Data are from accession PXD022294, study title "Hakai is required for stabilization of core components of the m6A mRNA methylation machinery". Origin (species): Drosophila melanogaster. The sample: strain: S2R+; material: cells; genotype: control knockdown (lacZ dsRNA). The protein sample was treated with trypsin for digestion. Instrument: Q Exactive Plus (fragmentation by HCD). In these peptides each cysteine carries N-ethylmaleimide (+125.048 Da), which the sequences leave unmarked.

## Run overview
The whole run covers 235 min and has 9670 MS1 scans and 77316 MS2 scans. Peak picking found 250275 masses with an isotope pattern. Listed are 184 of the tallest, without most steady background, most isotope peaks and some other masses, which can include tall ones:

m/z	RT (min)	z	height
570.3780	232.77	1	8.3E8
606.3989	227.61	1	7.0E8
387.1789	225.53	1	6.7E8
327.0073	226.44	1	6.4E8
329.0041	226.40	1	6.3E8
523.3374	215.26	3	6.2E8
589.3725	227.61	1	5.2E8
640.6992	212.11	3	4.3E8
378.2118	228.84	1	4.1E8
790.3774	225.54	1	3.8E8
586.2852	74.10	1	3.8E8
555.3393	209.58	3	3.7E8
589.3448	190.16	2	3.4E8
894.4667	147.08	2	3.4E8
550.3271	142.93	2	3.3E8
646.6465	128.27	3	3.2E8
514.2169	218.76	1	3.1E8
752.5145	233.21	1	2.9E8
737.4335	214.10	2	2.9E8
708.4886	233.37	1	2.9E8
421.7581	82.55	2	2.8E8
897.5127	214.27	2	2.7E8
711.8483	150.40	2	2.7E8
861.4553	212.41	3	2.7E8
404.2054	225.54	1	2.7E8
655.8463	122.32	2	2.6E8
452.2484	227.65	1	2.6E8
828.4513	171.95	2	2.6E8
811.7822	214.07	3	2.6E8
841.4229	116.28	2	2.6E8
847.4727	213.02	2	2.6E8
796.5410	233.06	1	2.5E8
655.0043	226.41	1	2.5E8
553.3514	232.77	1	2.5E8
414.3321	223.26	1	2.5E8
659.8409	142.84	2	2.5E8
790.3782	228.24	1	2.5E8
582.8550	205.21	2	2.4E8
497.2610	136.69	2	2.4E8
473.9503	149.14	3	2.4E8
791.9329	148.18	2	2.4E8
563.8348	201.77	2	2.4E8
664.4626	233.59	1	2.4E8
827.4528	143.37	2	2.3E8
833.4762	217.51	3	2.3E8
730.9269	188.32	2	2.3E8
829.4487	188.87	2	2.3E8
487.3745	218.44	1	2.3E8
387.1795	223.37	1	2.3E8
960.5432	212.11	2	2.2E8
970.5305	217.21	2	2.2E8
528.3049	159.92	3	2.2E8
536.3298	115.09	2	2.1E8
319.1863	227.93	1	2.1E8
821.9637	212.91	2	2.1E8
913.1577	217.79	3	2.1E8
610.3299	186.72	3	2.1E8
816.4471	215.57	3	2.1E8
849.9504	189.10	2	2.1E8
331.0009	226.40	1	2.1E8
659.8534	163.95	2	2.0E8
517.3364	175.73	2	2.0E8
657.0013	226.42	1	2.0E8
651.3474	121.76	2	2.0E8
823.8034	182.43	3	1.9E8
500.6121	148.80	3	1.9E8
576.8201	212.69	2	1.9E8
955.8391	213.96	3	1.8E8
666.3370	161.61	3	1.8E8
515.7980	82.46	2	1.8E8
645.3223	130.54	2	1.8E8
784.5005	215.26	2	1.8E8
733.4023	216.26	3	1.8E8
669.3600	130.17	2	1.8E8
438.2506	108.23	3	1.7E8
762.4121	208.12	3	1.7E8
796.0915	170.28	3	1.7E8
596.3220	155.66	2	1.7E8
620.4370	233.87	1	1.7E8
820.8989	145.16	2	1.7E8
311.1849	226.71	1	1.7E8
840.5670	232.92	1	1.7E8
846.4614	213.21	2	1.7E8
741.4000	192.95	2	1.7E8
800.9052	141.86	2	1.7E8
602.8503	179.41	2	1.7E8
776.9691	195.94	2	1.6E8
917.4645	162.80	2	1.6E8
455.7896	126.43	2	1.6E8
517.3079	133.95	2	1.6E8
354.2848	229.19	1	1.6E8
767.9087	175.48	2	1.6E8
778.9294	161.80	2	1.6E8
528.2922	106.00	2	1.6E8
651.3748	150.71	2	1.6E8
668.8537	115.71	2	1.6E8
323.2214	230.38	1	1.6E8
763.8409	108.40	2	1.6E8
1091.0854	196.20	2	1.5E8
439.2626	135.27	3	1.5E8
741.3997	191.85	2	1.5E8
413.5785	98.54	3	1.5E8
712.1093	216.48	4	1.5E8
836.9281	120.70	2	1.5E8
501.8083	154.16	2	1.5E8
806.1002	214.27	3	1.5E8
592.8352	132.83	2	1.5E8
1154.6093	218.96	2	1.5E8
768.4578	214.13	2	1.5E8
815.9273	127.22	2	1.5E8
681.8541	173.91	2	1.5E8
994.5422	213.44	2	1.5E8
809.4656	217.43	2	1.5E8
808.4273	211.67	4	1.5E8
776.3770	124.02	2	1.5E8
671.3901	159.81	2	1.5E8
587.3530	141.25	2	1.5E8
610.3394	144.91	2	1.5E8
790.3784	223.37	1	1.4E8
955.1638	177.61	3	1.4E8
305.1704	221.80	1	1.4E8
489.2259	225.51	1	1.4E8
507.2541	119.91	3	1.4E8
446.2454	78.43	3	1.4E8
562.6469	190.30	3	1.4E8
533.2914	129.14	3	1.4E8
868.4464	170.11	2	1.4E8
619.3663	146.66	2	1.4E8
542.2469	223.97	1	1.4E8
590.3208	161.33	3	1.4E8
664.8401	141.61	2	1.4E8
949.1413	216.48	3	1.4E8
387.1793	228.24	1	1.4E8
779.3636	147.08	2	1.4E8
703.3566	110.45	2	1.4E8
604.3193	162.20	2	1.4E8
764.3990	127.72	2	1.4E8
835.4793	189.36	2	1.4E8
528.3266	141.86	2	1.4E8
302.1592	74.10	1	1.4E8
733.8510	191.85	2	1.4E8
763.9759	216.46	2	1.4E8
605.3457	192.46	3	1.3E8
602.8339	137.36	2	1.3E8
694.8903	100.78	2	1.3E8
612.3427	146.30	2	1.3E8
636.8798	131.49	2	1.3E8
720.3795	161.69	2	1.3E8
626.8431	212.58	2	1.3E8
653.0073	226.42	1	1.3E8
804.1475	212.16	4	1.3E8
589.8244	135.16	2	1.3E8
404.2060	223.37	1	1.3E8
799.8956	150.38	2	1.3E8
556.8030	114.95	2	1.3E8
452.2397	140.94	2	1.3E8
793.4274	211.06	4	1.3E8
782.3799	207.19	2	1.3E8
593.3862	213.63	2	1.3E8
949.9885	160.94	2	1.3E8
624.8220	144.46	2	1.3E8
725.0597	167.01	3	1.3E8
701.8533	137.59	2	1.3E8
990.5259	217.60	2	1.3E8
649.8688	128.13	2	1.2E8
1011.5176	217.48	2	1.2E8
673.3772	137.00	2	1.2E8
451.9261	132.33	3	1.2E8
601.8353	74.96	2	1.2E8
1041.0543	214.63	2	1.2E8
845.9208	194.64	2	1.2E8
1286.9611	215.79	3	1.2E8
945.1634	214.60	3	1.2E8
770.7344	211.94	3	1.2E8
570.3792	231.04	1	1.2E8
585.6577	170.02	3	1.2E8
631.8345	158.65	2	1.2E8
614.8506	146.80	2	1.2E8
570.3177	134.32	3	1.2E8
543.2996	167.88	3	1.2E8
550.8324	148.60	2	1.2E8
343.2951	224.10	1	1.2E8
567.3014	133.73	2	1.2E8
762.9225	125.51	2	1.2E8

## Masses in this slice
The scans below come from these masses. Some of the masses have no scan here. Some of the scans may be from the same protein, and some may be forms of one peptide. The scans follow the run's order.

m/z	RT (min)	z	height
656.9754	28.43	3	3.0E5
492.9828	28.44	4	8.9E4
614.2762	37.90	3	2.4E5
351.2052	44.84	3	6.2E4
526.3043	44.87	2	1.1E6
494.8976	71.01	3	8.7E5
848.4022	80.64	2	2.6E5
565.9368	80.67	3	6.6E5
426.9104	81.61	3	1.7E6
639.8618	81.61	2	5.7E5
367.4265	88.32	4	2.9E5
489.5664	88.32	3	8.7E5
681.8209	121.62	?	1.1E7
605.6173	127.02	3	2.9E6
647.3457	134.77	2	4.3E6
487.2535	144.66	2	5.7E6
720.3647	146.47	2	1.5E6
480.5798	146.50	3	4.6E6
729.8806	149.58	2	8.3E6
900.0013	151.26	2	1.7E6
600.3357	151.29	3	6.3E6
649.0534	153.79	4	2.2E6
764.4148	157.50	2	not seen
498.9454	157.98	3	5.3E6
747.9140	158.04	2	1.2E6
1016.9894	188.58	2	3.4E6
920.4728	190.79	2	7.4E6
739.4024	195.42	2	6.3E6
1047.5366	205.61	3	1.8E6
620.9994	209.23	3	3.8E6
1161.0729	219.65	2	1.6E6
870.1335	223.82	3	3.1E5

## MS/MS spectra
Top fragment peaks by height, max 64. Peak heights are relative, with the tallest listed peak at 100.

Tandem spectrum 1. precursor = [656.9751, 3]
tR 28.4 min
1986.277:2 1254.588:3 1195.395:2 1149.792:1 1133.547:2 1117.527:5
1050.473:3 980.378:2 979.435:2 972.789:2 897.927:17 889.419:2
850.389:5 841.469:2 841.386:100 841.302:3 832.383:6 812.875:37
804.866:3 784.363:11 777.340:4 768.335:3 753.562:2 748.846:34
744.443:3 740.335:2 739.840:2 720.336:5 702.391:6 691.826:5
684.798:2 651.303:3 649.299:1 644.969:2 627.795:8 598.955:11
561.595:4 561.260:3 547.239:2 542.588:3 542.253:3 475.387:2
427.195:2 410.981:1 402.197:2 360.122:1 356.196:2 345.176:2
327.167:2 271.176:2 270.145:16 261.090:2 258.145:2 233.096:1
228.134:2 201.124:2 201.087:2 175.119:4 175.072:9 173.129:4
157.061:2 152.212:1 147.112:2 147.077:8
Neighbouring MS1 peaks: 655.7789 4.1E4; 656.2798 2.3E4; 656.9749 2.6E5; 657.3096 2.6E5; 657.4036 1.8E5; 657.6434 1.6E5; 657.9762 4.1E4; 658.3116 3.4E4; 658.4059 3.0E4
Peak identities: {"147.112": "y1 +K", "702.391": "y6", "1117.527": "y10", "1254.588": "y11 +H", "627.795": "y11^2", "691.826": "y13^2 +GA", "720.336": "y14^2 +G", "748.846": "y15^2 +G", "784.363": "y16^2 +A", "812.875": "y17^2 +G", "841.386": "y18^2 +G", "561.260": "y18^3", "897.927": "y19^2 +L", "598.955": "y19^3", "175.072": "b2 +SS", "345.176": "b4 +LG", "402.197": "b5 +G", "739.840": "y15-18^2", "740.335": "y15-17^2", "832.383": "y18-18^2", "889.419": "y19-17^2", "157.061": "b2-18", "270.145": "b3-18", "327.167": "b4-18", "147.077": "a2", "651.303": "precursor-17^3", "173.129": "int. SL-28", "201.124": "int. SL", "228.134": "int. LGG", "258.145": "int. SLG", "561.595": "y18^3 isotope"}
Putative IDs:
- SSLGGAGGGAHGENDGENVRK, 99%
Source protein: 1-phosphatidylinositol 4,5-bisphosphate phosphodiesterase gamma (sl, Q9VXH3)

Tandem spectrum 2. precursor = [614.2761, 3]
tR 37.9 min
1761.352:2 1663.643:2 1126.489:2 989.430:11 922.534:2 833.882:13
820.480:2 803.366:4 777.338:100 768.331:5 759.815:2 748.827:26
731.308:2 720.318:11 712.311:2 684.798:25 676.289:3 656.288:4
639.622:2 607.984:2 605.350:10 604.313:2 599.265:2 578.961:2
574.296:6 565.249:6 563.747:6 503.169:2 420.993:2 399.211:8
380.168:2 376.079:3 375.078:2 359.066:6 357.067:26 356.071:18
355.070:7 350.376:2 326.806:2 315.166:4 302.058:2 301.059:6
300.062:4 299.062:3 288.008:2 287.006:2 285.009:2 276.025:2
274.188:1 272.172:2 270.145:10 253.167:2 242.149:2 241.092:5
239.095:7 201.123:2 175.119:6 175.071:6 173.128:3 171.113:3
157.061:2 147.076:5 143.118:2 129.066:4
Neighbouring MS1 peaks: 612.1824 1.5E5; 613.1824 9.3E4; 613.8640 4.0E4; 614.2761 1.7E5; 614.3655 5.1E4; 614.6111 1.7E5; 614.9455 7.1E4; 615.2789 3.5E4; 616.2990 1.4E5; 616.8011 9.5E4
Against scan 1, the neutral mass is about 128.10 Da lighter. Recurring here: that scan's b2. Moved by the same mass, divided by the ion's charge: scan 1's y6 to 574.296 (y5 here), y10 to 989.430 (y9 here), y11 to 1126.489 (y10 here), y11^2 to 563.747 (y10^2 here), y14^2 to 656.288 (y13^2 here).
Peak identities: {"175.119": "y1 +R", "274.188": "y2 +V", "574.296": "y5 +GEN", "803.366": "y7 +ND", "989.430": "y9 +GE", "1126.489": "y10 +H", "563.747": "y10^2", "599.265": "y11^2 +A", "656.288": "y13^2 +GG", "684.798": "y14^2 +G", "720.318": "y15^2 +A", "748.827": "y16^2 +G", "777.338": "y17^2 +G", "833.882": "y18^2 +L", "175.071": "b2 +SS", "676.289": "y14-17^2", "768.331": "y17-18^2", "157.061": "b2-18", "270.145": "b3-18", "147.076": "a2", "129.066": "int. GA", "143.118": "int. LG-28", "171.113": "int. LG", "173.128": "int. SL-28", "201.123": "int. SL", "315.166": "int. SLGG"}
Putative IDs:
- SSLGGAGGGAHGENDGENVR, 99%
Source protein: 1-phosphatidylinositol 4,5-bisphosphate phosphodiesterase gamma (sl, Q9VXH3)

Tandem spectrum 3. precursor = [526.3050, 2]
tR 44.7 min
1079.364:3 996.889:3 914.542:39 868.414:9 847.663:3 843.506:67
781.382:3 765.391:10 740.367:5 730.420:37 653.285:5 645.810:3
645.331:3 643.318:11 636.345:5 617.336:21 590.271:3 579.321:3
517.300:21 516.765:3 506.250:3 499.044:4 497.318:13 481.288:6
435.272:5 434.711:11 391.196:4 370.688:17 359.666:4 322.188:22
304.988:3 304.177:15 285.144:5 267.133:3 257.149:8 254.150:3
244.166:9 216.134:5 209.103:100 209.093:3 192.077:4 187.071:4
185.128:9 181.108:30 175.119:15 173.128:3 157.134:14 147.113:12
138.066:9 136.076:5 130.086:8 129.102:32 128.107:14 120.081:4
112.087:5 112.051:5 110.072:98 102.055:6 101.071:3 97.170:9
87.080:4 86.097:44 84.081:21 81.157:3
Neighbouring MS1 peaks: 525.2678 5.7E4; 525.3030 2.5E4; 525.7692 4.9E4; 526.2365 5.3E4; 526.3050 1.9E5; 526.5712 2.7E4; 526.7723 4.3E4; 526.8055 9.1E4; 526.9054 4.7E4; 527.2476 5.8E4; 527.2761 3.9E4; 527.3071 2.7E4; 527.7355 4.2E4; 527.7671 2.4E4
Peak identities: {"175.119": "y1 +R", "617.336": "y5", "730.420": "y6 +I", "843.506": "y7 +I", "914.542": "y8 +A", "209.103": "b2 +HA", "322.188": "b3 +I", "435.272": "b4 +I", "304.177": "b3-18", "181.108": "a2", "517.300": "precursor-18^2", "157.134": "int. AI-28", "185.128": "int. AI", "86.097": "imm. L/I", "101.071": "imm. Q", "110.072": "imm. H", "112.087": "imm. R-17"}
Putative IDs:
- HAIITNVQR, 99%
Source protein: 1-phosphatidylinositol 4,5-bisphosphate phosphodiesterase gamma (sl, Q9VXH3)

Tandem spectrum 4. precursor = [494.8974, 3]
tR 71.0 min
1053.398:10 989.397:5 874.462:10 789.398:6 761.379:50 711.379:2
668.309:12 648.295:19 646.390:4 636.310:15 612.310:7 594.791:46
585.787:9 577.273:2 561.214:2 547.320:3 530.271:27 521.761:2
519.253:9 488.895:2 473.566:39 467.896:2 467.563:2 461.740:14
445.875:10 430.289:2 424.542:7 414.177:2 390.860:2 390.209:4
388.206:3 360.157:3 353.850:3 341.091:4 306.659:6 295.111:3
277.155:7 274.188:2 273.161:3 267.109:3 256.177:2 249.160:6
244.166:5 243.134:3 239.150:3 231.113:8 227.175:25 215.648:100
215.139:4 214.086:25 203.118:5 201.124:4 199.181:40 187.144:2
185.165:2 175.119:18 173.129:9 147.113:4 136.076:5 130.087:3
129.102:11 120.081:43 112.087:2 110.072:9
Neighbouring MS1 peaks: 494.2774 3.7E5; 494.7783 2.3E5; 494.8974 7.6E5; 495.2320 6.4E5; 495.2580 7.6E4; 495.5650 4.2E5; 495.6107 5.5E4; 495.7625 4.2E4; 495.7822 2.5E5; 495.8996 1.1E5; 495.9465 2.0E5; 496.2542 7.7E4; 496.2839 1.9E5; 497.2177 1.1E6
Peak identities: {"175.119": "y1 +R", "430.289": "y3 +VR", "215.648": "y3^2", "273.161": "y4^2 +D", "388.206": "y6^2 +TE", "461.740": "y7^2 +F", "530.271": "y8^2 +H", "353.850": "y8^3", "594.791": "y9^2 +E", "668.309": "y10^2 +M(ox)", "445.875": "y10^3", "295.111": "b2 +FM(ox)", "561.214": "b4 +EH", "1053.398": "b8", "521.761": "y8-17^2", "585.787": "y9-18^2", "636.310": "y10-64^2", "231.113": "b2-64", "360.157": "b3-64", "989.397": "b8-64", "473.566": "precursor-64^3", "488.895": "precursor-18^3", "256.177": "int. VR", "267.109": "int. EH", "414.177": "int. EHF", "110.072": "imm. H", "112.087": "imm. R-17", "120.081": "imm. F"}
Putative IDs:
- FM(ox)EHFTEDVRR, 99%
Source protein: 1-phosphatidylinositol 4,5-bisphosphate phosphodiesterase gamma (sl, Q9VXH3)
Probably co-isolated: ILLEESQR [z=2] - b2 227.175, y3 390.209, y4 519.253, y5 648.295, y6 761.379, y7 874.462

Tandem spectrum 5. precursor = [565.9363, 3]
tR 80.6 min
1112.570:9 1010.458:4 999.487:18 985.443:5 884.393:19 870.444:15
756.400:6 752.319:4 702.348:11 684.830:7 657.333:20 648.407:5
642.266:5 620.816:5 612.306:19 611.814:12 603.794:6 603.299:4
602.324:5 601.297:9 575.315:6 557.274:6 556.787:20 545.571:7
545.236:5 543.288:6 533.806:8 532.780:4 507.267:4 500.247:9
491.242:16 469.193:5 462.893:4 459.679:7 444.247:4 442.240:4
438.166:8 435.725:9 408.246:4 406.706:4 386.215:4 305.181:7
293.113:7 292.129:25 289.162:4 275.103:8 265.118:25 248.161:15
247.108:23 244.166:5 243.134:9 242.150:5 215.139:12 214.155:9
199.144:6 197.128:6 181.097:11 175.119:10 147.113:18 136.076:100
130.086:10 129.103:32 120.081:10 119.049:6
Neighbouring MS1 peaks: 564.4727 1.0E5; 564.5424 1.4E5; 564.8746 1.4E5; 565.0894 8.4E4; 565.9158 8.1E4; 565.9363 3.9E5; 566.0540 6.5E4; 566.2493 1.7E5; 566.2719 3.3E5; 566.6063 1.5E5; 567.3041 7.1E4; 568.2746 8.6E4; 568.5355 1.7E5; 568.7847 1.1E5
Peak identities: {"147.113": "y1 +K", "305.181": "y3 +SA", "442.240": "y4 +H", "543.288": "y5 +T", "657.333": "y6 +N", "756.400": "y7 +V", "870.444": "y8 +N", "435.725": "y8^2", "999.487": "y9 +E", "500.247": "y9^2", "1112.570": "y10 +I", "556.787": "y10^2", "620.816": "y11^2 +Q", "702.348": "y12^2 +Y", "293.113": "b2 +EY", "129.103": "y1-18", "130.086": "y1-17", "491.242": "y9-18^2", "611.814": "y11-18^2", "612.306": "y11-17^2", "275.103": "b2-18", "438.166": "b3-18", "265.118": "a2", "214.155": "int. QI-28", "215.139": "int. IE-28", "242.150": "int. QI", "243.134": "int. IE", "292.129": "int. YQ", "136.076": "imm. Y"}
Putative IDs:
- EYYQIENVNTHSAK, 99%
Source protein: 1-phosphatidylinositol 4,5-bisphosphate phosphodiesterase gamma (sl, Q9VXH3)

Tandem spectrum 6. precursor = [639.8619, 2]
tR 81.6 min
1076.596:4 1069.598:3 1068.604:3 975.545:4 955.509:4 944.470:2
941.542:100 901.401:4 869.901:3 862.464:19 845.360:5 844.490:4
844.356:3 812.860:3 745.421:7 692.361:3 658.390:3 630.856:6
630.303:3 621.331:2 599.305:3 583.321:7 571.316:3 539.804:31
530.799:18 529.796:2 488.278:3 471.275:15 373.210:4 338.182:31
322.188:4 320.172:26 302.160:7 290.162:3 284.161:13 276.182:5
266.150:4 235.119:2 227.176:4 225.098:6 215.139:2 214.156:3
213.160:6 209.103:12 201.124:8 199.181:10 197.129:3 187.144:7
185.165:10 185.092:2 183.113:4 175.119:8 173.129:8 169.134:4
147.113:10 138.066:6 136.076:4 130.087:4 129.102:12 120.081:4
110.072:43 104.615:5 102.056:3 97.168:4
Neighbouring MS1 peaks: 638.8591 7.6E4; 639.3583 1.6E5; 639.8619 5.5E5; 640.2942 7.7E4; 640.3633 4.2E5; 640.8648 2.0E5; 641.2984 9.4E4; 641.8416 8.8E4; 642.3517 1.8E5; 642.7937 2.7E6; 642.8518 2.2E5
Peak identities: {"175.119": "y1 +R", "658.390": "y5", "745.421": "y6 +S", "844.490": "y7 +V", "941.542": "y8 +P", "471.275": "y8^2", "539.804": "y9^2 +H", "583.321": "y10^2 +S", "201.124": "b2 +LS", "338.182": "b3 +H", "621.331": "b6 +PVS", "530.799": "y9-18^2", "183.113": "b2-18", "320.172": "b3-18", "173.129": "a2", "630.856": "precursor-18^2", "169.134": "int. PV-28", "197.129": "int. PV", "199.181": "int. LL-28", "225.098": "int. SH", "227.176": "int. LL", "235.119": "int. HP", "266.150": "int. PVS-18", "284.161": "int. PVS", "102.056": "imm. E", "110.072": "imm. H"}
Putative IDs:
- LSHPVSQELLR, 99%
Source protein: 1-phosphatidylinositol 4,5-bisphosphate phosphodiesterase gamma (sl, Q9VXH3)

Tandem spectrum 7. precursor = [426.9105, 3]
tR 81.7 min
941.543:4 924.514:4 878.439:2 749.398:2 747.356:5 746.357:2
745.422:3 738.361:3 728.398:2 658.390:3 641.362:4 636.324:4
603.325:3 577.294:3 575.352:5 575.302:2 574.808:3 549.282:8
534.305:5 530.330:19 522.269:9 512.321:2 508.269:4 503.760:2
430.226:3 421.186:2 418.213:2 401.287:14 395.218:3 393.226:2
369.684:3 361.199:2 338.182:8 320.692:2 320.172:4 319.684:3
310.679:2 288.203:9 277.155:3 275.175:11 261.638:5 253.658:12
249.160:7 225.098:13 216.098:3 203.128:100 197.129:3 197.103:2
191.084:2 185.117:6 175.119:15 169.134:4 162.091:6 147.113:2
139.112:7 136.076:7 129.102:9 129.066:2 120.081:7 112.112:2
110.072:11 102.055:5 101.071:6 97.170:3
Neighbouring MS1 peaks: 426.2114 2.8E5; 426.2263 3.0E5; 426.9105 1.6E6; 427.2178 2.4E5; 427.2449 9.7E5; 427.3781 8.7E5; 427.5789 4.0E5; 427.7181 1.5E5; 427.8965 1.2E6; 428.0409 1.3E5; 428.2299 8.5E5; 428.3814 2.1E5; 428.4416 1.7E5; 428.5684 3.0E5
The same neutral mass as scan 6, at another charge and at about the same time. Shared peaks include scan 6's b3, y1, y5, y6 and y8.
Peak identities: {"175.119": "y1 +R", "288.203": "y2 +L", "401.287": "y3 +L", "530.330": "y4 +E", "658.390": "y5 +Q", "745.422": "y6 +S", "941.543": "y8 +PV", "338.182": "b3 +LSH", "534.305": "b5 +PV", "749.398": "b7 +SQ", "878.439": "b8 +E", "512.321": "y4-18", "641.362": "y5-17", "320.692": "y5-18^2", "728.398": "y6-17", "924.514": "y8-17", "574.808": "y10-17^2", "320.172": "b3-18", "603.325": "b6-18", "101.071": "imm. Q", "102.055": "imm. E", "110.072": "imm. H"}
Putative IDs:
- LSHPVSQELLR, 99%
Source protein: 1-phosphatidylinositol 4,5-bisphosphate phosphodiesterase gamma (sl, Q9VXH3)

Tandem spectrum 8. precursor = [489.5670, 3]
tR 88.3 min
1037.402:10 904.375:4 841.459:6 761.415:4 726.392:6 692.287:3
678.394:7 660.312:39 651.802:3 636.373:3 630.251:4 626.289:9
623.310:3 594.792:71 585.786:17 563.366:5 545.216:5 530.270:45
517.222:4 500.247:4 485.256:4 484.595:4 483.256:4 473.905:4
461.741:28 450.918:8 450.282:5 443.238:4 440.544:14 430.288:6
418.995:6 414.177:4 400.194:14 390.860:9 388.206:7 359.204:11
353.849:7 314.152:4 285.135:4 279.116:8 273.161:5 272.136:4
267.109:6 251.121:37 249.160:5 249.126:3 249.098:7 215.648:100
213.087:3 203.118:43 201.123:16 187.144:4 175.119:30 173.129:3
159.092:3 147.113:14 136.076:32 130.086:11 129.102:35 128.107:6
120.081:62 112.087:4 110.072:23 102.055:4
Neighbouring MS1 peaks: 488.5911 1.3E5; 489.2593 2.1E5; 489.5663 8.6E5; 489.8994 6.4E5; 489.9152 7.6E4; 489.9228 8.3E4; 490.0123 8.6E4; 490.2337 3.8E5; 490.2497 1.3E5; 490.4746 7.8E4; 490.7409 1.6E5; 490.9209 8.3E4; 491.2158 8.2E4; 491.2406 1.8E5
Against scan 4, the neutral mass is about 15.99 Da lighter. The peaks in common include that scan's y3, y3^2, y4^2, y6^2, y7^2, y8^2, y8^3 and y9^2. Moved by the same mass, divided by the ion's charge: scan 4's b2 to 279.116, b4 to 545.216, b8 to 1037.402, y10^2 to 660.312, y10^3 to 440.544.
Peak identities: {"175.119": "y1 +R", "430.288": "y3 +VR", "215.648": "y3^2", "273.161": "y4^2 +D", "388.206": "y6^2 +TE", "461.741": "y7^2 +F", "530.270": "y8^2 +H", "353.849": "y8^3", "594.792": "y9^2 +E", "660.312": "y10^2 +M", "440.544": "y10^3", "279.116": "b2 +FM", "545.216": "b4 +EH", "692.287": "b5 +F", "1037.402": "b8 +TED", "585.786": "y9-18^2", "651.802": "y10-17^2", "251.121": "a2", "517.222": "a4", "249.098": "int. EH-18", "267.109": "int. EH", "285.135": "int. HF", "414.177": "int. EHF", "500.247": "int. EDVR", "102.055": "imm. E", "110.072": "imm. H", "112.087": "imm. R-17", "120.081": "imm. F"}
Putative IDs:
- FMEHFTEDVRR, 99%
Source protein: 1-phosphatidylinositol 4,5-bisphosphate phosphodiesterase gamma (sl, Q9VXH3)

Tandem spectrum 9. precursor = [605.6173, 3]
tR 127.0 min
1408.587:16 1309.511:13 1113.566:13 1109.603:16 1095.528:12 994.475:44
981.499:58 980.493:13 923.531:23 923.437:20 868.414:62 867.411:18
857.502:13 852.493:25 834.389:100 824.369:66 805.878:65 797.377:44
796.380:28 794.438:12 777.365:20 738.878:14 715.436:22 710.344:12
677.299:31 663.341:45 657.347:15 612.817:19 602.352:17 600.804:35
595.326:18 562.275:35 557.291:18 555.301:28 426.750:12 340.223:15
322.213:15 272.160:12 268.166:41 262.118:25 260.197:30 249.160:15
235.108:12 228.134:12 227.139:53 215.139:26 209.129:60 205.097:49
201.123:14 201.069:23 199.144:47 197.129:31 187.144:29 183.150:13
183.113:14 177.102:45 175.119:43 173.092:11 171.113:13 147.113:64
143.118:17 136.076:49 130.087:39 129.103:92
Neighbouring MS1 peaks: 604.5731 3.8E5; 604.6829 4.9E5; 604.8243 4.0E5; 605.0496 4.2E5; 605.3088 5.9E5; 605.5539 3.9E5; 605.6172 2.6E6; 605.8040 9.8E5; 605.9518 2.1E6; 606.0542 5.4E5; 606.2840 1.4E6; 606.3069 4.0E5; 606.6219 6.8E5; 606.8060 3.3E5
Peak identities: {"147.113": "y1 +K", "260.197": "y2 +I", "602.352": "y5 +NEV", "715.436": "y6 +L", "852.493": "y7 +H", "426.750": "y7^2", "923.531": "y8 +A", "1109.603": "y10 +GE", "555.301": "y10^2", "612.817": "y11^2 +D", "663.341": "y12^2 +T", "777.365": "y13^2 +C", "805.878": "y14^2 +G", "834.389": "y15^2 +G", "205.097": "b2 +FG", "262.118": "b3 +G", "129.103": "y1-18", "130.087": "y1-17", "177.102": "a2"}
Putative IDs:
- FGGCTDGEAHLNEVIK, 99%
Source protein: Probable Ufm1-specific protease 2 (Ufsp2, Q9VUR0)

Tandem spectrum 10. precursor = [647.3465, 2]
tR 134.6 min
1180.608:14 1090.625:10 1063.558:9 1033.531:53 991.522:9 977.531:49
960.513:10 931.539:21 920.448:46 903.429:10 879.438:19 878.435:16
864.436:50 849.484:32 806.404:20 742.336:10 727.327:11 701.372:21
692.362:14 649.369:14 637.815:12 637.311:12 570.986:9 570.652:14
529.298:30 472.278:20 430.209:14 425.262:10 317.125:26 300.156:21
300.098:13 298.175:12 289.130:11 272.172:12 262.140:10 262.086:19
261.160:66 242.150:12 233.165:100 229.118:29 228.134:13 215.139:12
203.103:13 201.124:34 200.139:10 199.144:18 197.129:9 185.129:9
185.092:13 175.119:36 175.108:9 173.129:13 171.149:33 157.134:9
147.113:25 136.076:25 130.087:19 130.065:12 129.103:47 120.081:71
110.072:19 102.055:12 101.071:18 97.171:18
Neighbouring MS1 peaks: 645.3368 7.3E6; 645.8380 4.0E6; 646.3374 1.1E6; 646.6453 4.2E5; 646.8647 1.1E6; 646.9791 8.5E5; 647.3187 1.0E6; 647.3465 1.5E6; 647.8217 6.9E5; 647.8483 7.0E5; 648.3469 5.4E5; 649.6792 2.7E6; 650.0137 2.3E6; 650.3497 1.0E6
Peak identities: {"147.113": "y1 +K", "262.140": "y2 +D", "472.278": "y4 +PL", "529.298": "y5 +G", "692.362": "y6 +Y", "806.404": "y7 +N", "920.448": "y8 +N", "1033.531": "y9 +I", "1180.608": "y10 +F", "261.160": "b2 +IF", "129.103": "y1-18", "130.087": "y1-17", "903.429": "y8-17", "233.165": "a2", "120.081": "imm. F", "136.076": "imm. Y"}
Putative IDs:
- IFINNYGPLDK, 99%
Source protein: Probable Ufm1-specific protease 2 (Ufsp2, Q9VUR0)

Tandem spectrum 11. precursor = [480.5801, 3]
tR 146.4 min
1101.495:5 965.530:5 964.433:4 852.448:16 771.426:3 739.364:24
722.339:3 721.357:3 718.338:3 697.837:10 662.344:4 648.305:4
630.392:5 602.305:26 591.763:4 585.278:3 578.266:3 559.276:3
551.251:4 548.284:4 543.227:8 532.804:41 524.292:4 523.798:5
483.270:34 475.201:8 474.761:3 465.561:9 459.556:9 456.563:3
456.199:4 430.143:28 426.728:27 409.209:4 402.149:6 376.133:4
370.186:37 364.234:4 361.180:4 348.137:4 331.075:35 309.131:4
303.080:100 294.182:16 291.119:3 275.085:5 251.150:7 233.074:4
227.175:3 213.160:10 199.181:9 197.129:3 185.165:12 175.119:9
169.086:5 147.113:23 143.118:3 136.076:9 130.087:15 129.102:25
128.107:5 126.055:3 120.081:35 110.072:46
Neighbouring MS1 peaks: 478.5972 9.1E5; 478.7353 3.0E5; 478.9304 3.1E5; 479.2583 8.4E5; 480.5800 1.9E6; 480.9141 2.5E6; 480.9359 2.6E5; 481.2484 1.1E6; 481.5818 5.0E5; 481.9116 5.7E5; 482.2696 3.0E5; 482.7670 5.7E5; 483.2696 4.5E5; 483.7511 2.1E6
Peak identities: {"147.113": "y1 +K", "294.182": "y2 +F", "602.305": "y5 +GNH", "739.364": "y6 +H", "370.186": "y6^2", "852.448": "y7 +L", "426.728": "y7^2", "965.530": "y8 +I", "483.270": "y8^2", "532.804": "y9^2 +V", "376.133": "b2 +CF", "475.201": "b3 +V", "129.102": "y1-18", "130.087": "y1-17", "585.278": "y5-17", "722.339": "y6-17", "474.761": "y8-17^2", "524.292": "y9-17^2", "348.137": "a2", "185.165": "int. VI-28", "199.181": "int. IL-28", "213.160": "int. VI", "227.175": "int. IL", "251.150": "int. LH", "309.131": "int. HGN", "364.234": "int. ILH", "456.199": "int. GNHF", "110.072": "imm. H", "120.081": "imm. F"}
Putative IDs:
- CFVILHGNHFK, 99%
Source protein: 1-phosphatidylinositol 4,5-bisphosphate phosphodiesterase gamma (sl, Q9VXH3)

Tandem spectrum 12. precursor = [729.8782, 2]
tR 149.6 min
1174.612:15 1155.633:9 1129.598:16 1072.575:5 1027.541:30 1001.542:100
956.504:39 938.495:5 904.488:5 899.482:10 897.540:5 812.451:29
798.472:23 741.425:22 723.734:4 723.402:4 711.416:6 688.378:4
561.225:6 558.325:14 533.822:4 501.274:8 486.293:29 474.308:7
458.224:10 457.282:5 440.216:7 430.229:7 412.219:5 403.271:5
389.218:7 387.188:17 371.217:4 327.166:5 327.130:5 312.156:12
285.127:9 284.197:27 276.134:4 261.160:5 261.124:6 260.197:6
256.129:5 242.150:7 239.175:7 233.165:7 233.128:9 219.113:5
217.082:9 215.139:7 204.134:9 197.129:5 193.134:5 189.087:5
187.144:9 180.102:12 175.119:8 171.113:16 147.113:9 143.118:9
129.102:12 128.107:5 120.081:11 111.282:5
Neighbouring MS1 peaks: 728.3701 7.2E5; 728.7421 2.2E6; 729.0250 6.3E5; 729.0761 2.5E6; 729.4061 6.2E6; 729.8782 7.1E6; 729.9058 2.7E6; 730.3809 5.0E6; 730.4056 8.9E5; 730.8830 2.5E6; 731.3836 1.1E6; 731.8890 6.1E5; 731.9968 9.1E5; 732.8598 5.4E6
Peak identities: {"175.119": "y1 +R", "741.425": "y6", "371.217": "y6^2", "904.488": "y7 +Y", "1001.542": "y8 +P", "501.274": "y8^2", "1072.575": "y9 +A", "1129.598": "y10 +G", "217.082": "b2 +DT", "387.188": "b4 +LG", "458.224": "b5 +A", "312.156": "b3-18", "440.216": "b5-18", "189.087": "a2", "430.229": "a5", "242.150": "int. LGA"}
Putative IDs:
- DTLGAPYPLQIDR, 90%
Source protein: 1-phosphatidylinositol 4,5-bisphosphate phosphodiesterase gamma (sl, Q9VXH3)
Probably co-isolated: GLLFAGSPTQPELK [z=2] - y1 147.113, b2 171.113, y2 260.197, b3 284.197, y4 486.293, y7 812.451, y8 899.482, y9 956.504, y10 1027.541, y11 1174.612

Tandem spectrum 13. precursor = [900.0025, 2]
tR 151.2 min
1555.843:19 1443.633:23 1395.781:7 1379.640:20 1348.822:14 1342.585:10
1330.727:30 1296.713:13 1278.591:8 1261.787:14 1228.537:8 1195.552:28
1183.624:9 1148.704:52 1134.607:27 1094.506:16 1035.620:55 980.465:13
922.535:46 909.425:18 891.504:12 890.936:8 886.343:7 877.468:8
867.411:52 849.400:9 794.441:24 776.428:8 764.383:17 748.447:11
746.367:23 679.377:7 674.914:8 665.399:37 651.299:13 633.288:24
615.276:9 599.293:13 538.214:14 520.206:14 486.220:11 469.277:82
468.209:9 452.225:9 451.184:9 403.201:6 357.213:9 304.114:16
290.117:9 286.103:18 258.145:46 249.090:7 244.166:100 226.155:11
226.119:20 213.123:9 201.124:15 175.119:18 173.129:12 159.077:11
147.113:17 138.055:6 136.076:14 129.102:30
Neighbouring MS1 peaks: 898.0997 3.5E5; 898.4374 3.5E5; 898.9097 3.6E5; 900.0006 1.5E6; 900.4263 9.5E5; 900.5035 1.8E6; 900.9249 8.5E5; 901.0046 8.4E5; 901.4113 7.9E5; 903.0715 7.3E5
Peak identities: {"147.113": "y1 +K", "244.166": "y2 +P", "469.277": "y4 +PQ", "665.399": "y6 +PV", "794.441": "y7 +E", "922.535": "y8 +K", "1035.620": "y9 +L", "1148.704": "y10 +I", "1261.787": "y11 +I", "1348.822": "y12 +S", "674.914": "y12^2", "748.447": "y13^2 +F", "304.114": "b3 +SSE", "451.184": "b4 +F", "538.214": "b5 +S", "651.299": "b6 +I", "764.383": "b7 +I", "877.468": "b8 +L", "1134.607": "b10 +KE", "1330.727": "b12 +PV", "1555.843": "b14 +PQ", "129.102": "y1-18", "226.155": "y2-18", "776.428": "y7-18", "286.103": "b3-18", "520.206": "b5-18", "633.288": "b6-18", "746.367": "b7-18", "173.129": "int. SI-28", "201.124": "int. SI", "226.119": "int. PQ", "258.145": "int. KE"}
Putative IDs:
- SSEFSIILKEPVPQPK, 99%
Source protein: 1-phosphatidylinositol 4,5-bisphosphate phosphodiesterase gamma (sl, Q9VXH3)

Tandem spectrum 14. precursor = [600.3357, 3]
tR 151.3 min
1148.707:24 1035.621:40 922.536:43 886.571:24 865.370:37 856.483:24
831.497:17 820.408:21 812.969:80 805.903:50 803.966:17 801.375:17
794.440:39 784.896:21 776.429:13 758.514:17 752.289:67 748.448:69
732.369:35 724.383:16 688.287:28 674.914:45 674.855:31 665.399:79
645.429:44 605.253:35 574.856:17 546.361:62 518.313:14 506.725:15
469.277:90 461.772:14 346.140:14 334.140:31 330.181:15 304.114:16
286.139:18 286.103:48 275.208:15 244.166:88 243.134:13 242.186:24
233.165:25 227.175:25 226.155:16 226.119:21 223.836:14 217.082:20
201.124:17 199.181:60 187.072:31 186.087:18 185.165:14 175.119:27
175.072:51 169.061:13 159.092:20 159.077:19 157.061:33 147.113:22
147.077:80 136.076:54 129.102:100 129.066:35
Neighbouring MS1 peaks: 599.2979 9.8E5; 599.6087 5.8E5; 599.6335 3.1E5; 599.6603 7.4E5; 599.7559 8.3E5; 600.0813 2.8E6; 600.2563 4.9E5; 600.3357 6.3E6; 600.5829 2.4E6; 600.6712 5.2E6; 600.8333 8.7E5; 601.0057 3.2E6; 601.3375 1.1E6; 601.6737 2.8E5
The same neutral mass as scan 13, at another charge and at about the same time. Shared peaks include scan 13's y4, y6, y7, y8, y9, y10, y12^2 and y13^2.
Peak identities: {"147.113": "y1 +K", "244.166": "y2 +P", "469.277": "y4 +PQ", "665.399": "y6 +PV", "794.440": "y7 +E", "922.536": "y8 +K", "461.772": "y8^2", "1035.621": "y9 +L", "518.313": "y9^2", "1148.707": "y10 +I", "574.856": "y10^2", "674.914": "y12^2 +SI", "748.448": "y13^2 +F", "812.969": "y14^2 +E", "856.483": "y15^2 +S", "175.072": "b2 +SS", "304.114": "b3 +E", "129.102": "y1-18", "226.155": "y2-18", "776.429": "y7-18", "803.966": "y14-18^2", "157.061": "b2-18", "286.103": "b3-18", "147.077": "a2", "199.181": "int. II-28", "201.124": "int. SI", "217.082": "int. SE", "226.119": "int. PQ", "227.175": "int. II", "242.186": "int. LK"}
Putative IDs:
- SSEFSIILKEPVPQPK, 99%
Source protein: 1-phosphatidylinositol 4,5-bisphosphate phosphodiesterase gamma (sl, Q9VXH3)

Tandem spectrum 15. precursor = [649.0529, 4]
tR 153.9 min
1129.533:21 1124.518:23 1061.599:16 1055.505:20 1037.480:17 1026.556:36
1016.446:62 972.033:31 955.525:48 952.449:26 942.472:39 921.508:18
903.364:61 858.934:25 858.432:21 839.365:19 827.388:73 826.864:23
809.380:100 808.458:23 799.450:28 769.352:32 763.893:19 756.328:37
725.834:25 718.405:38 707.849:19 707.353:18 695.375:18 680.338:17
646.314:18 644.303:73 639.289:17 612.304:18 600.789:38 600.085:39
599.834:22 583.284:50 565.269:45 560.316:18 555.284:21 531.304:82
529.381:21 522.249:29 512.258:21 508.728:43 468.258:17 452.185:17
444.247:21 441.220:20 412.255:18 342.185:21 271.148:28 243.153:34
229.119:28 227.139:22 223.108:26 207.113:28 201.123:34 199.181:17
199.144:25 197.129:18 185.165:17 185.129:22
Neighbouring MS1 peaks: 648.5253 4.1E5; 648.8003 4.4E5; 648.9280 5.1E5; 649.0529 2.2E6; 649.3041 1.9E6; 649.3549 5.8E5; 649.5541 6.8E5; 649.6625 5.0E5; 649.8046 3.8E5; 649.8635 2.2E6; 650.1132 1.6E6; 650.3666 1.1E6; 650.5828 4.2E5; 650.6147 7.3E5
Peak identities: no ion series assigned
Putative IDs: unknown

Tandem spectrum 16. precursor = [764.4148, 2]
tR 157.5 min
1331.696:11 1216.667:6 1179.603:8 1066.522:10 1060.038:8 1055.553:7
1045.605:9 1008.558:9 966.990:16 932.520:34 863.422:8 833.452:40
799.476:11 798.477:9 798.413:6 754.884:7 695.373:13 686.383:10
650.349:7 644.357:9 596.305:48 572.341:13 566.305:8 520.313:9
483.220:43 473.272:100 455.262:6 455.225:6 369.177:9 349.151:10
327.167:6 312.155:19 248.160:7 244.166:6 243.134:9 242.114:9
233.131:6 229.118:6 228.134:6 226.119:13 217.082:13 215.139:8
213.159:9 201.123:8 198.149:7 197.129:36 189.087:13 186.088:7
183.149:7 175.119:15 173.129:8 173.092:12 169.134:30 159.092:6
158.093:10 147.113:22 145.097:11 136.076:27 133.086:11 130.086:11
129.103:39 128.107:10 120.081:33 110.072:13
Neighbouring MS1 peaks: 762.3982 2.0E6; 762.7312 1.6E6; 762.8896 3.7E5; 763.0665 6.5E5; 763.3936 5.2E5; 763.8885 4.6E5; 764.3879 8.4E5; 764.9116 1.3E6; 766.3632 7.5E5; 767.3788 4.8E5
Peak identities: {"147.113": "y1 +K", "248.160": "y2 +T", "473.272": "y4 +PQ", "572.341": "y5 +V", "686.383": "y6 +N", "833.452": "y7 +F", "932.520": "y8 +V", "1045.605": "y9 +L", "1216.667": "y11 +GN", "1331.696": "y12 +D", "197.129": "b2 +(+26)-VA", "312.155": "b3 +D", "369.177": "b4 +G", "483.220": "b5 +N", "596.305": "b6 +L", "695.373": "b7 +V", "1055.553": "b10 +FNV", "129.103": "y1-18", "130.086": "y1-17", "455.262": "y4-18", "169.134": "a2", "455.225": "a5", "213.159": "int. LV", "226.119": "int. PQ", "228.134": "int. NL", "327.167": "int. PQT", "120.081": "imm. F"}
Putative IDs:
- (+26)-VADGNLVFNVPQTK, 90%
Source protein: Probable Ufm1-specific protease 2 (Ufsp2, Q9VUR0)

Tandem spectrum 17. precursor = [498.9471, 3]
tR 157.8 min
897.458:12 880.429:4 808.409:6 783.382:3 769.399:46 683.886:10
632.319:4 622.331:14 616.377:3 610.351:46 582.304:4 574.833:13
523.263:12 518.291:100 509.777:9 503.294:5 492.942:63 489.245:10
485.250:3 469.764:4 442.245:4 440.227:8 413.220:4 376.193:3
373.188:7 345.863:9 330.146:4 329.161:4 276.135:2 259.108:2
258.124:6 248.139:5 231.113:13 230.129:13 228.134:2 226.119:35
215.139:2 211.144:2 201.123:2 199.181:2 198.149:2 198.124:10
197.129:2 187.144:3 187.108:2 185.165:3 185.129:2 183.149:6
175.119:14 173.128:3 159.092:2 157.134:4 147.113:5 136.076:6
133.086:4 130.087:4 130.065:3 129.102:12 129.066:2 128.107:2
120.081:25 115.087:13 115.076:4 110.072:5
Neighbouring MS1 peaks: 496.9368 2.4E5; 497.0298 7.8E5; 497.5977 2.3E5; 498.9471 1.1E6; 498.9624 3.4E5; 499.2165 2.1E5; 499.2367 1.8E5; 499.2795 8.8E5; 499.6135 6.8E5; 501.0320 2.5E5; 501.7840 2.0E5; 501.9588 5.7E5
Peak identities: {"175.119": "y1 +R", "485.250": "y3 +YF", "582.304": "y4 +P", "413.220": "y6^2 +SR", "469.764": "y7^2 +I", "518.291": "y8^2 +P", "574.833": "y9^2 +L", "610.351": "y10^2 +A", "683.886": "y11^2 +F", "276.135": "b2 +QF", "808.409": "y6-17", "509.777": "y8-17^2", "258.124": "b2-18", "259.108": "b2-17", "329.161": "b3-18", "330.146": "b3-17", "442.245": "b4-18", "248.139": "a2", "492.942": "precursor-18^3", "157.134": "int. AL-28", "173.128": "int. IS-28", "183.149": "int. LP-28", "185.129": "int. AL", "201.123": "int. IS", "211.144": "int. LP", "120.081": "imm. F", "136.076": "imm. Y"}
Putative IDs:
- QFALPISRPYFR, 99%
Source protein: Probable Ufm1-specific protease 2 (Ufsp2, Q9VUR0)

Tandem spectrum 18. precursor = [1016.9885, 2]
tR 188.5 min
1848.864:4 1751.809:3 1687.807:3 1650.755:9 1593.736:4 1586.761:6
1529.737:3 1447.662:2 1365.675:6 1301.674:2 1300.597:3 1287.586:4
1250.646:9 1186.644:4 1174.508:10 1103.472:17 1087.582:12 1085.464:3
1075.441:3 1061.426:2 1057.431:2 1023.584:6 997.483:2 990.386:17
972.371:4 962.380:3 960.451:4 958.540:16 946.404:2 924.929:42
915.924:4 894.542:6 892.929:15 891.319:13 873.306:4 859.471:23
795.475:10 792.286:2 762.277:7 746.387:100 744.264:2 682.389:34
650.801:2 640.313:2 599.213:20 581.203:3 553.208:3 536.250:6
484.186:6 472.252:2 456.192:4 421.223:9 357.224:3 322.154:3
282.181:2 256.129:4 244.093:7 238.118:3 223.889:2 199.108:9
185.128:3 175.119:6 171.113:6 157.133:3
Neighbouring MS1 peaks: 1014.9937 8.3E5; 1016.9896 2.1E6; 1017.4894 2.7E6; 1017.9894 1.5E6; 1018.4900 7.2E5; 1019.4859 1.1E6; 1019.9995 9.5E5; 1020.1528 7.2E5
Peak identities: {"175.119": "y1 +R", "322.154": "y2 +M(ox)", "421.223": "y3 +V", "536.250": "y4 +D", "746.387": "y6 +PI", "859.471": "y7 +I", "958.540": "y8 +V", "1087.582": "y9 +E", "1250.646": "y10 +Y", "1365.675": "y11 +D", "1593.736": "y12 +C", "1650.755": "y13 +G", "1751.809": "y14 +T", "1848.864": "y15 +P", "924.929": "y15^2", "960.451": "y16^2 +A", "185.128": "b2 +LA", "282.181": "b3 +P", "946.404": "b8", "1075.441": "b9 +E", "1174.508": "b10 +V", "1287.586": "b11 +I", "357.224": "y3-64", "472.252": "y4-64", "682.389": "y6-64", "795.475": "y7-64", "894.542": "y8-64", "1023.584": "y9-64", "1186.644": "y10-64", "1301.674": "y11-64", "1529.737": "y12-64", "1586.761": "y13-64", "1687.807": "y14-64", "892.929": "y15-64^2", "915.924": "y15-18^2", "1057.431": "b9-18", "157.133": "a2", "171.113": "int. PT-28", "199.108": "int. PT", "238.118": "int. PTG-18", "256.129": "int. PTG", "484.186": "int. PTGC", "599.213": "int. PTGCD", "762.277": "int. PTGCDY"}
Putative IDs:
- LAPTGCDYEVIPIDVM(ox)R, 99%
Source protein: Probable Ufm1-specific protease 2 (Ufsp2, Q9VUR0)

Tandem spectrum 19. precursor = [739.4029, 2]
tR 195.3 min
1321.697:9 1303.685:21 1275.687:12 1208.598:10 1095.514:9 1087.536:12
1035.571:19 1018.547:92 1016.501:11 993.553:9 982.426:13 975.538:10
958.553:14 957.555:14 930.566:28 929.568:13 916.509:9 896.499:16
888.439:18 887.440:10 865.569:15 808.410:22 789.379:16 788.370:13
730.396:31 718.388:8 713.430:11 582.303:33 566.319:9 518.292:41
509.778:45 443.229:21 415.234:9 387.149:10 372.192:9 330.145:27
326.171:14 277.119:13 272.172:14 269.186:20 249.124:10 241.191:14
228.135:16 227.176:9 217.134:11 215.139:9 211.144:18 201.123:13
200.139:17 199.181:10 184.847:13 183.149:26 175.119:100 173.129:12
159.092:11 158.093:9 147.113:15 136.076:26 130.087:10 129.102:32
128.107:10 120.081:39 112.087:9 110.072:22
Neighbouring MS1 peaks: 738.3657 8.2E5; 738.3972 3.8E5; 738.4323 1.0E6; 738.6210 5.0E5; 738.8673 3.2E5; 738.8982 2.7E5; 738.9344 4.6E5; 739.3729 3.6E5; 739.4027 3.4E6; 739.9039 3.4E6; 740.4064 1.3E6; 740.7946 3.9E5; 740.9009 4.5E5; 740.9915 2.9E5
Compared with scan 17, this peptide measures about 17.03 Da lighter. Shared peaks include that scan's y1, y4 and y8^2.
Peak identities: {"175.119": "y1 +R", "582.303": "y4 +PYF", "1035.571": "y8", "518.292": "y8^2", "330.145": "b3 +(pyro)-QFA", "443.229": "b4 +L", "896.499": "b8", "993.553": "b9 +P", "1303.685": "b11 +YF", "158.093": "y1-17", "808.410": "y6-17", "1018.547": "y8-17", "509.778": "y8-17^2", "566.319": "y9-17^2", "975.538": "b9-18", "415.234": "a4", "1275.687": "a11", "730.396": "precursor-18^2", "173.129": "int. IS-28", "183.149": "int. LP-28", "201.123": "int. IS", "211.144": "int. LP", "112.087": "imm. R-17", "120.081": "imm. F", "136.076": "imm. Y"}
Putative IDs:
- (pyro)-QFALPISRPYFR, 90%
Source protein: Probable Ufm1-specific protease 2 (Ufsp2, Q9VUR0)

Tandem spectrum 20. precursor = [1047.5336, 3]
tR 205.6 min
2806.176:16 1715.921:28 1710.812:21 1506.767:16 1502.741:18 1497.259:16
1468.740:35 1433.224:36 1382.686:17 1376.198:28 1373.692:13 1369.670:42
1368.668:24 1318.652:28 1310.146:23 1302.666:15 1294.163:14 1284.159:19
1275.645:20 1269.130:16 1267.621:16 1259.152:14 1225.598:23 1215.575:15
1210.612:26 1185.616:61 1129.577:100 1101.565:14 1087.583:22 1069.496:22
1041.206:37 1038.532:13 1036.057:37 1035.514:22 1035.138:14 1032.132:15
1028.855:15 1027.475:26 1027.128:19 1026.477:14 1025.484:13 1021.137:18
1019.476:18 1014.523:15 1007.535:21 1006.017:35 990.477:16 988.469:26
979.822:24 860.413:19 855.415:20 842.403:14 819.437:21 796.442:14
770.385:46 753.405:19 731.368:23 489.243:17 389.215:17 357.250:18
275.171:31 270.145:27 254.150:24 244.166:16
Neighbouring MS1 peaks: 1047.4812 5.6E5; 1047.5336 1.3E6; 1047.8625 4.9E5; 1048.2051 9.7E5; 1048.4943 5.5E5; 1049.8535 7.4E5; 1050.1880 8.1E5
Peak identities: no ion series assigned
Putative IDs: unknown

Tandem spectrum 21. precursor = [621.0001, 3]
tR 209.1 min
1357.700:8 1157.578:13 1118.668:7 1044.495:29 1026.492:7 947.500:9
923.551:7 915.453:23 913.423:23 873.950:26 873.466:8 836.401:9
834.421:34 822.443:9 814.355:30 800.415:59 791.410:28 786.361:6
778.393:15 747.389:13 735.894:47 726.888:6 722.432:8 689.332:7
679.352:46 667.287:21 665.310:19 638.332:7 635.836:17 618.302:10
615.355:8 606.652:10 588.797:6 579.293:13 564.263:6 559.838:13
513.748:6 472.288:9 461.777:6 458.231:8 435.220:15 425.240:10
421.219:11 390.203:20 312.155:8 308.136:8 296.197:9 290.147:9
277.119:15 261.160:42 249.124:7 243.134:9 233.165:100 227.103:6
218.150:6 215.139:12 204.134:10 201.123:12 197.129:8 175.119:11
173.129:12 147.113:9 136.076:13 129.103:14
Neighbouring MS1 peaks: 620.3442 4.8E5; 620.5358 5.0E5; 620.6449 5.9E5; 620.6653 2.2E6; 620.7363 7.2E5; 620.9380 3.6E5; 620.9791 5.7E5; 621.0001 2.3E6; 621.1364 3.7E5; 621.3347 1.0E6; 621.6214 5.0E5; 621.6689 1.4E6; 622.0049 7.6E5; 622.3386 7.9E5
Peak identities: {"147.113": "y1 +K", "204.134": "y2 +G", "435.220": "y5 +SGS", "564.263": "y6 +E", "665.310": "y7 +T", "778.393": "y8 +L", "915.453": "y9 +H", "458.231": "y9^2", "1044.495": "y10 +E", "1157.578": "y11 +I", "579.293": "y11^2", "635.836": "y12^2 +L", "1357.700": "y13 +S", "679.352": "y13^2", "735.894": "y14^2 +L", "800.415": "y15^2 +E", "873.950": "y16^2 +F", "261.160": "b2 +LF", "390.203": "b3 +E", "129.103": "y1-18", "1026.492": "y10-18", "513.748": "y10-18^2", "726.888": "y14-18^2", "791.410": "y15-18^2", "233.165": "a2", "173.129": "int. LS-28", "197.129": "int. LT-18", "201.123": "int. LS", "215.139": "int. LT", "243.134": "int. EL", "249.124": "int. FE-28", "277.119": "int. FE"}
Putative IDs:
- LFELSLIEHLTESGSGK at M+1, 99%
Source protein: Probable Ufm1-specific protease 2 (Ufsp2, Q9VUR0)

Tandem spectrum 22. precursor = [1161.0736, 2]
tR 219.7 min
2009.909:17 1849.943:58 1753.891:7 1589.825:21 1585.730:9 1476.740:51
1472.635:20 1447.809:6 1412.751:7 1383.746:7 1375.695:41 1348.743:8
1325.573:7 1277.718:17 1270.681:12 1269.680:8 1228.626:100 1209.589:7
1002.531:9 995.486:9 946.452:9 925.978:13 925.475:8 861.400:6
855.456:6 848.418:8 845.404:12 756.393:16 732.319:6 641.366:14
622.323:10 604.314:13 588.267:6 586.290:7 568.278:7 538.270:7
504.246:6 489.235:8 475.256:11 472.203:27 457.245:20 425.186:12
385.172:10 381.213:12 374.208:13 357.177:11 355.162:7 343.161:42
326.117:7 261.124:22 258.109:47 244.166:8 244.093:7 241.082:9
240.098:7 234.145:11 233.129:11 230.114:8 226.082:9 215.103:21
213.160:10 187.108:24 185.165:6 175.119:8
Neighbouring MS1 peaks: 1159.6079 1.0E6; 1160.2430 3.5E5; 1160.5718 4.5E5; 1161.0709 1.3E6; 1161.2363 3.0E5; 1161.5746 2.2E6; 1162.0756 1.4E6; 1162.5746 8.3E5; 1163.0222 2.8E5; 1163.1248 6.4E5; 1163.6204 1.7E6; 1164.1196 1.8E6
Peak identities: {"234.145": "y2 +SK", "381.213": "y3 +F", "641.366": "y5 +FL", "756.393": "y6 +D", "855.456": "y7 +V", "1002.531": "y8 +F", "1228.626": "y10 +PE", "1375.695": "y11 +F", "1476.740": "y12 +T", "1589.825": "y13 +L", "1849.943": "y15 +PY", "925.475": "y15^2", "215.103": "b2 +DV", "343.161": "b3 +Q", "472.203": "b4 +E", "732.319": "b6 +PY", "845.404": "b7 +L", "946.452": "b8 +T", "187.108": "a2", "230.114": "int. QE-28", "233.129": "int. PY-28", "240.098": "int. QE-18", "258.109": "int. QE", "261.124": "int. PY", "355.162": "int. QEP", "357.177": "int. VQE", "374.208": "int. PYL", "475.256": "int. PYLT", "588.267": "int. PEFVD", "622.323": "int. PYLTF", "925.978": "y15^2 isotope"}
Putative IDs:
- DVQEPYLTFPEFVDFLFSK, 99%
Source protein: 1-phosphatidylinositol 4,5-bisphosphate phosphodiesterase gamma (sl, Q9VXH3)

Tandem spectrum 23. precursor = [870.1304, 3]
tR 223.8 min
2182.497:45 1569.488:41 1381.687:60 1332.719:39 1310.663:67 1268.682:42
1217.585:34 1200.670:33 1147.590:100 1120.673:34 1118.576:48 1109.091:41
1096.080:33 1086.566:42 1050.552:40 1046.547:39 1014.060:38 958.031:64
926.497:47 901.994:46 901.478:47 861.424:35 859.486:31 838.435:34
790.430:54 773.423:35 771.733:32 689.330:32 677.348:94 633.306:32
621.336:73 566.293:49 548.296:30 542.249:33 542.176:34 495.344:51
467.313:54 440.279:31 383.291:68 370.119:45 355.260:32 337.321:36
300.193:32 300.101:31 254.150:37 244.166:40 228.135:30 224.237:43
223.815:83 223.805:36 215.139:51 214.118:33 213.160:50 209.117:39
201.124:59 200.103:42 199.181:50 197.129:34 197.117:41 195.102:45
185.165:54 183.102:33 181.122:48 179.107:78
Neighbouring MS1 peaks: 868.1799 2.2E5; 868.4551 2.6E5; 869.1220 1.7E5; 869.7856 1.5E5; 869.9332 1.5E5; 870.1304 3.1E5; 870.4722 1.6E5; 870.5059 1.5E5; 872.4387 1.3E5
Peak identities: no ion series assigned
Putative IDs: no peptide assigned

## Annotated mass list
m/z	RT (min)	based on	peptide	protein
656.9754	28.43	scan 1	SSLGGAGGGAHGENDGENVRK	1-phosphatidylinositol 4,5-bisphosphate phosphodiesterase gamma (Q9VXH3)
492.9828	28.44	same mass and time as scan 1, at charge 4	SSLGGAGGGAHGENDGENVRK	1-phosphatidylinositol 4,5-bisphosphate phosphodiesterase gamma (Q9VXH3)
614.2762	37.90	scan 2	SSLGGAGGGAHGENDGENVR	1-phosphatidylinositol 4,5-bisphosphate phosphodiesterase gamma (Q9VXH3)
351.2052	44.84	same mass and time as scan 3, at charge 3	HAIITNVQR	1-phosphatidylinositol 4,5-bisphosphate phosphodiesterase gamma (Q9VXH3)
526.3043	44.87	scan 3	HAIITNVQR	1-phosphatidylinositol 4,5-bisphosphate phosphodiesterase gamma (Q9VXH3)
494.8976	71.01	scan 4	FM(ox)EHFTEDVRR	1-phosphatidylinositol 4,5-bisphosphate phosphodiesterase gamma (Q9VXH3)
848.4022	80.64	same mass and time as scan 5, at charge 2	EYYQIENVNTHSAK	1-phosphatidylinositol 4,5-bisphosphate phosphodiesterase gamma (Q9VXH3)
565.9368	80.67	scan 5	EYYQIENVNTHSAK	1-phosphatidylinositol 4,5-bisphosphate phosphodiesterase gamma (Q9VXH3)
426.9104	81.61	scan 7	LSHPVSQELLR	1-phosphatidylinositol 4,5-bisphosphate phosphodiesterase gamma (Q9VXH3)
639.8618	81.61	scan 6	LSHPVSQELLR	1-phosphatidylinositol 4,5-bisphosphate phosphodiesterase gamma (Q9VXH3)
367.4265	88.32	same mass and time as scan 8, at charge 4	FMEHFTEDVRR	1-phosphatidylinositol 4,5-bisphosphate phosphodiesterase gamma (Q9VXH3)
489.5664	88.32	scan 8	FMEHFTEDVRR	1-phosphatidylinositol 4,5-bisphosphate phosphodiesterase gamma (Q9VXH3)
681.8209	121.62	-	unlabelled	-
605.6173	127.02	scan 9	FGGCTDGEAHLNEVIK	Ufsp2
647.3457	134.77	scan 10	IFINNYGPLDK	Ufsp2
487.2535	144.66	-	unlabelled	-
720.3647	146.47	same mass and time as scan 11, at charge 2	CFVILHGNHFK	1-phosphatidylinositol 4,5-bisphosphate phosphodiesterase gamma (Q9VXH3)
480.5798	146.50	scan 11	CFVILHGNHFK	1-phosphatidylinositol 4,5-bisphosphate phosphodiesterase gamma (Q9VXH3)
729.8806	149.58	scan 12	DTLGAPYPLQIDR	1-phosphatidylinositol 4,5-bisphosphate phosphodiesterase gamma (Q9VXH3)
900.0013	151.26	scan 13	SSEFSIILKEPVPQPK	1-phosphatidylinositol 4,5-bisphosphate phosphodiesterase gamma (Q9VXH3)
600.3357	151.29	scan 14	SSEFSIILKEPVPQPK	1-phosphatidylinositol 4,5-bisphosphate phosphodiesterase gamma (Q9VXH3)
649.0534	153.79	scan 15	unlabelled	-
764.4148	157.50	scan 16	(+26)-VADGNLVFNVPQTK	Ufsp2
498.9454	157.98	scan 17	QFALPISRPYFR	Ufsp2
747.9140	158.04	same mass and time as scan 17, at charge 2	QFALPISRPYFR	Ufsp2
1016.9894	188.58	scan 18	LAPTGCDYEVIPIDVM(ox)R	Ufsp2
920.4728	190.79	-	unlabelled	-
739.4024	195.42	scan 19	(pyro)-QFALPISRPYFR	Ufsp2
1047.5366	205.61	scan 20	unlabelled	-
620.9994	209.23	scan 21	LFELSLIEHLTESGSGK at M+1	Ufsp2
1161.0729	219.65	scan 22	DVQEPYLTFPEFVDFLFSK	1-phosphatidylinositol 4,5-bisphosphate phosphodiesterase gamma (Q9VXH3)
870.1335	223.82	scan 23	unlabelled	-

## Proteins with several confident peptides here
- Scans 1, 2, 3, 4, 5, 6, 7, 8, 11, 12, 13, 14 and 22: 10 peptides of 1-phosphatidylinositol 4,5-bisphosphate phosphodiesterase gamma (sl, Q9VXH3). These scans cover residues 102-112, 139-151, 156-169, 199-209, 292-310, 490-510, 679-694, 785-795 and 848-856 of its 1236 residues.
- Scans 9, 10, 16, 17, 18, 19 and 21: 6 peptides of Probable Ufm1-specific protease 2 (Ufsp2, Q9VUR0). These scans cover residues 71-86, 165-189, 231-247, 310-326 and 369-380 of its 607 residues.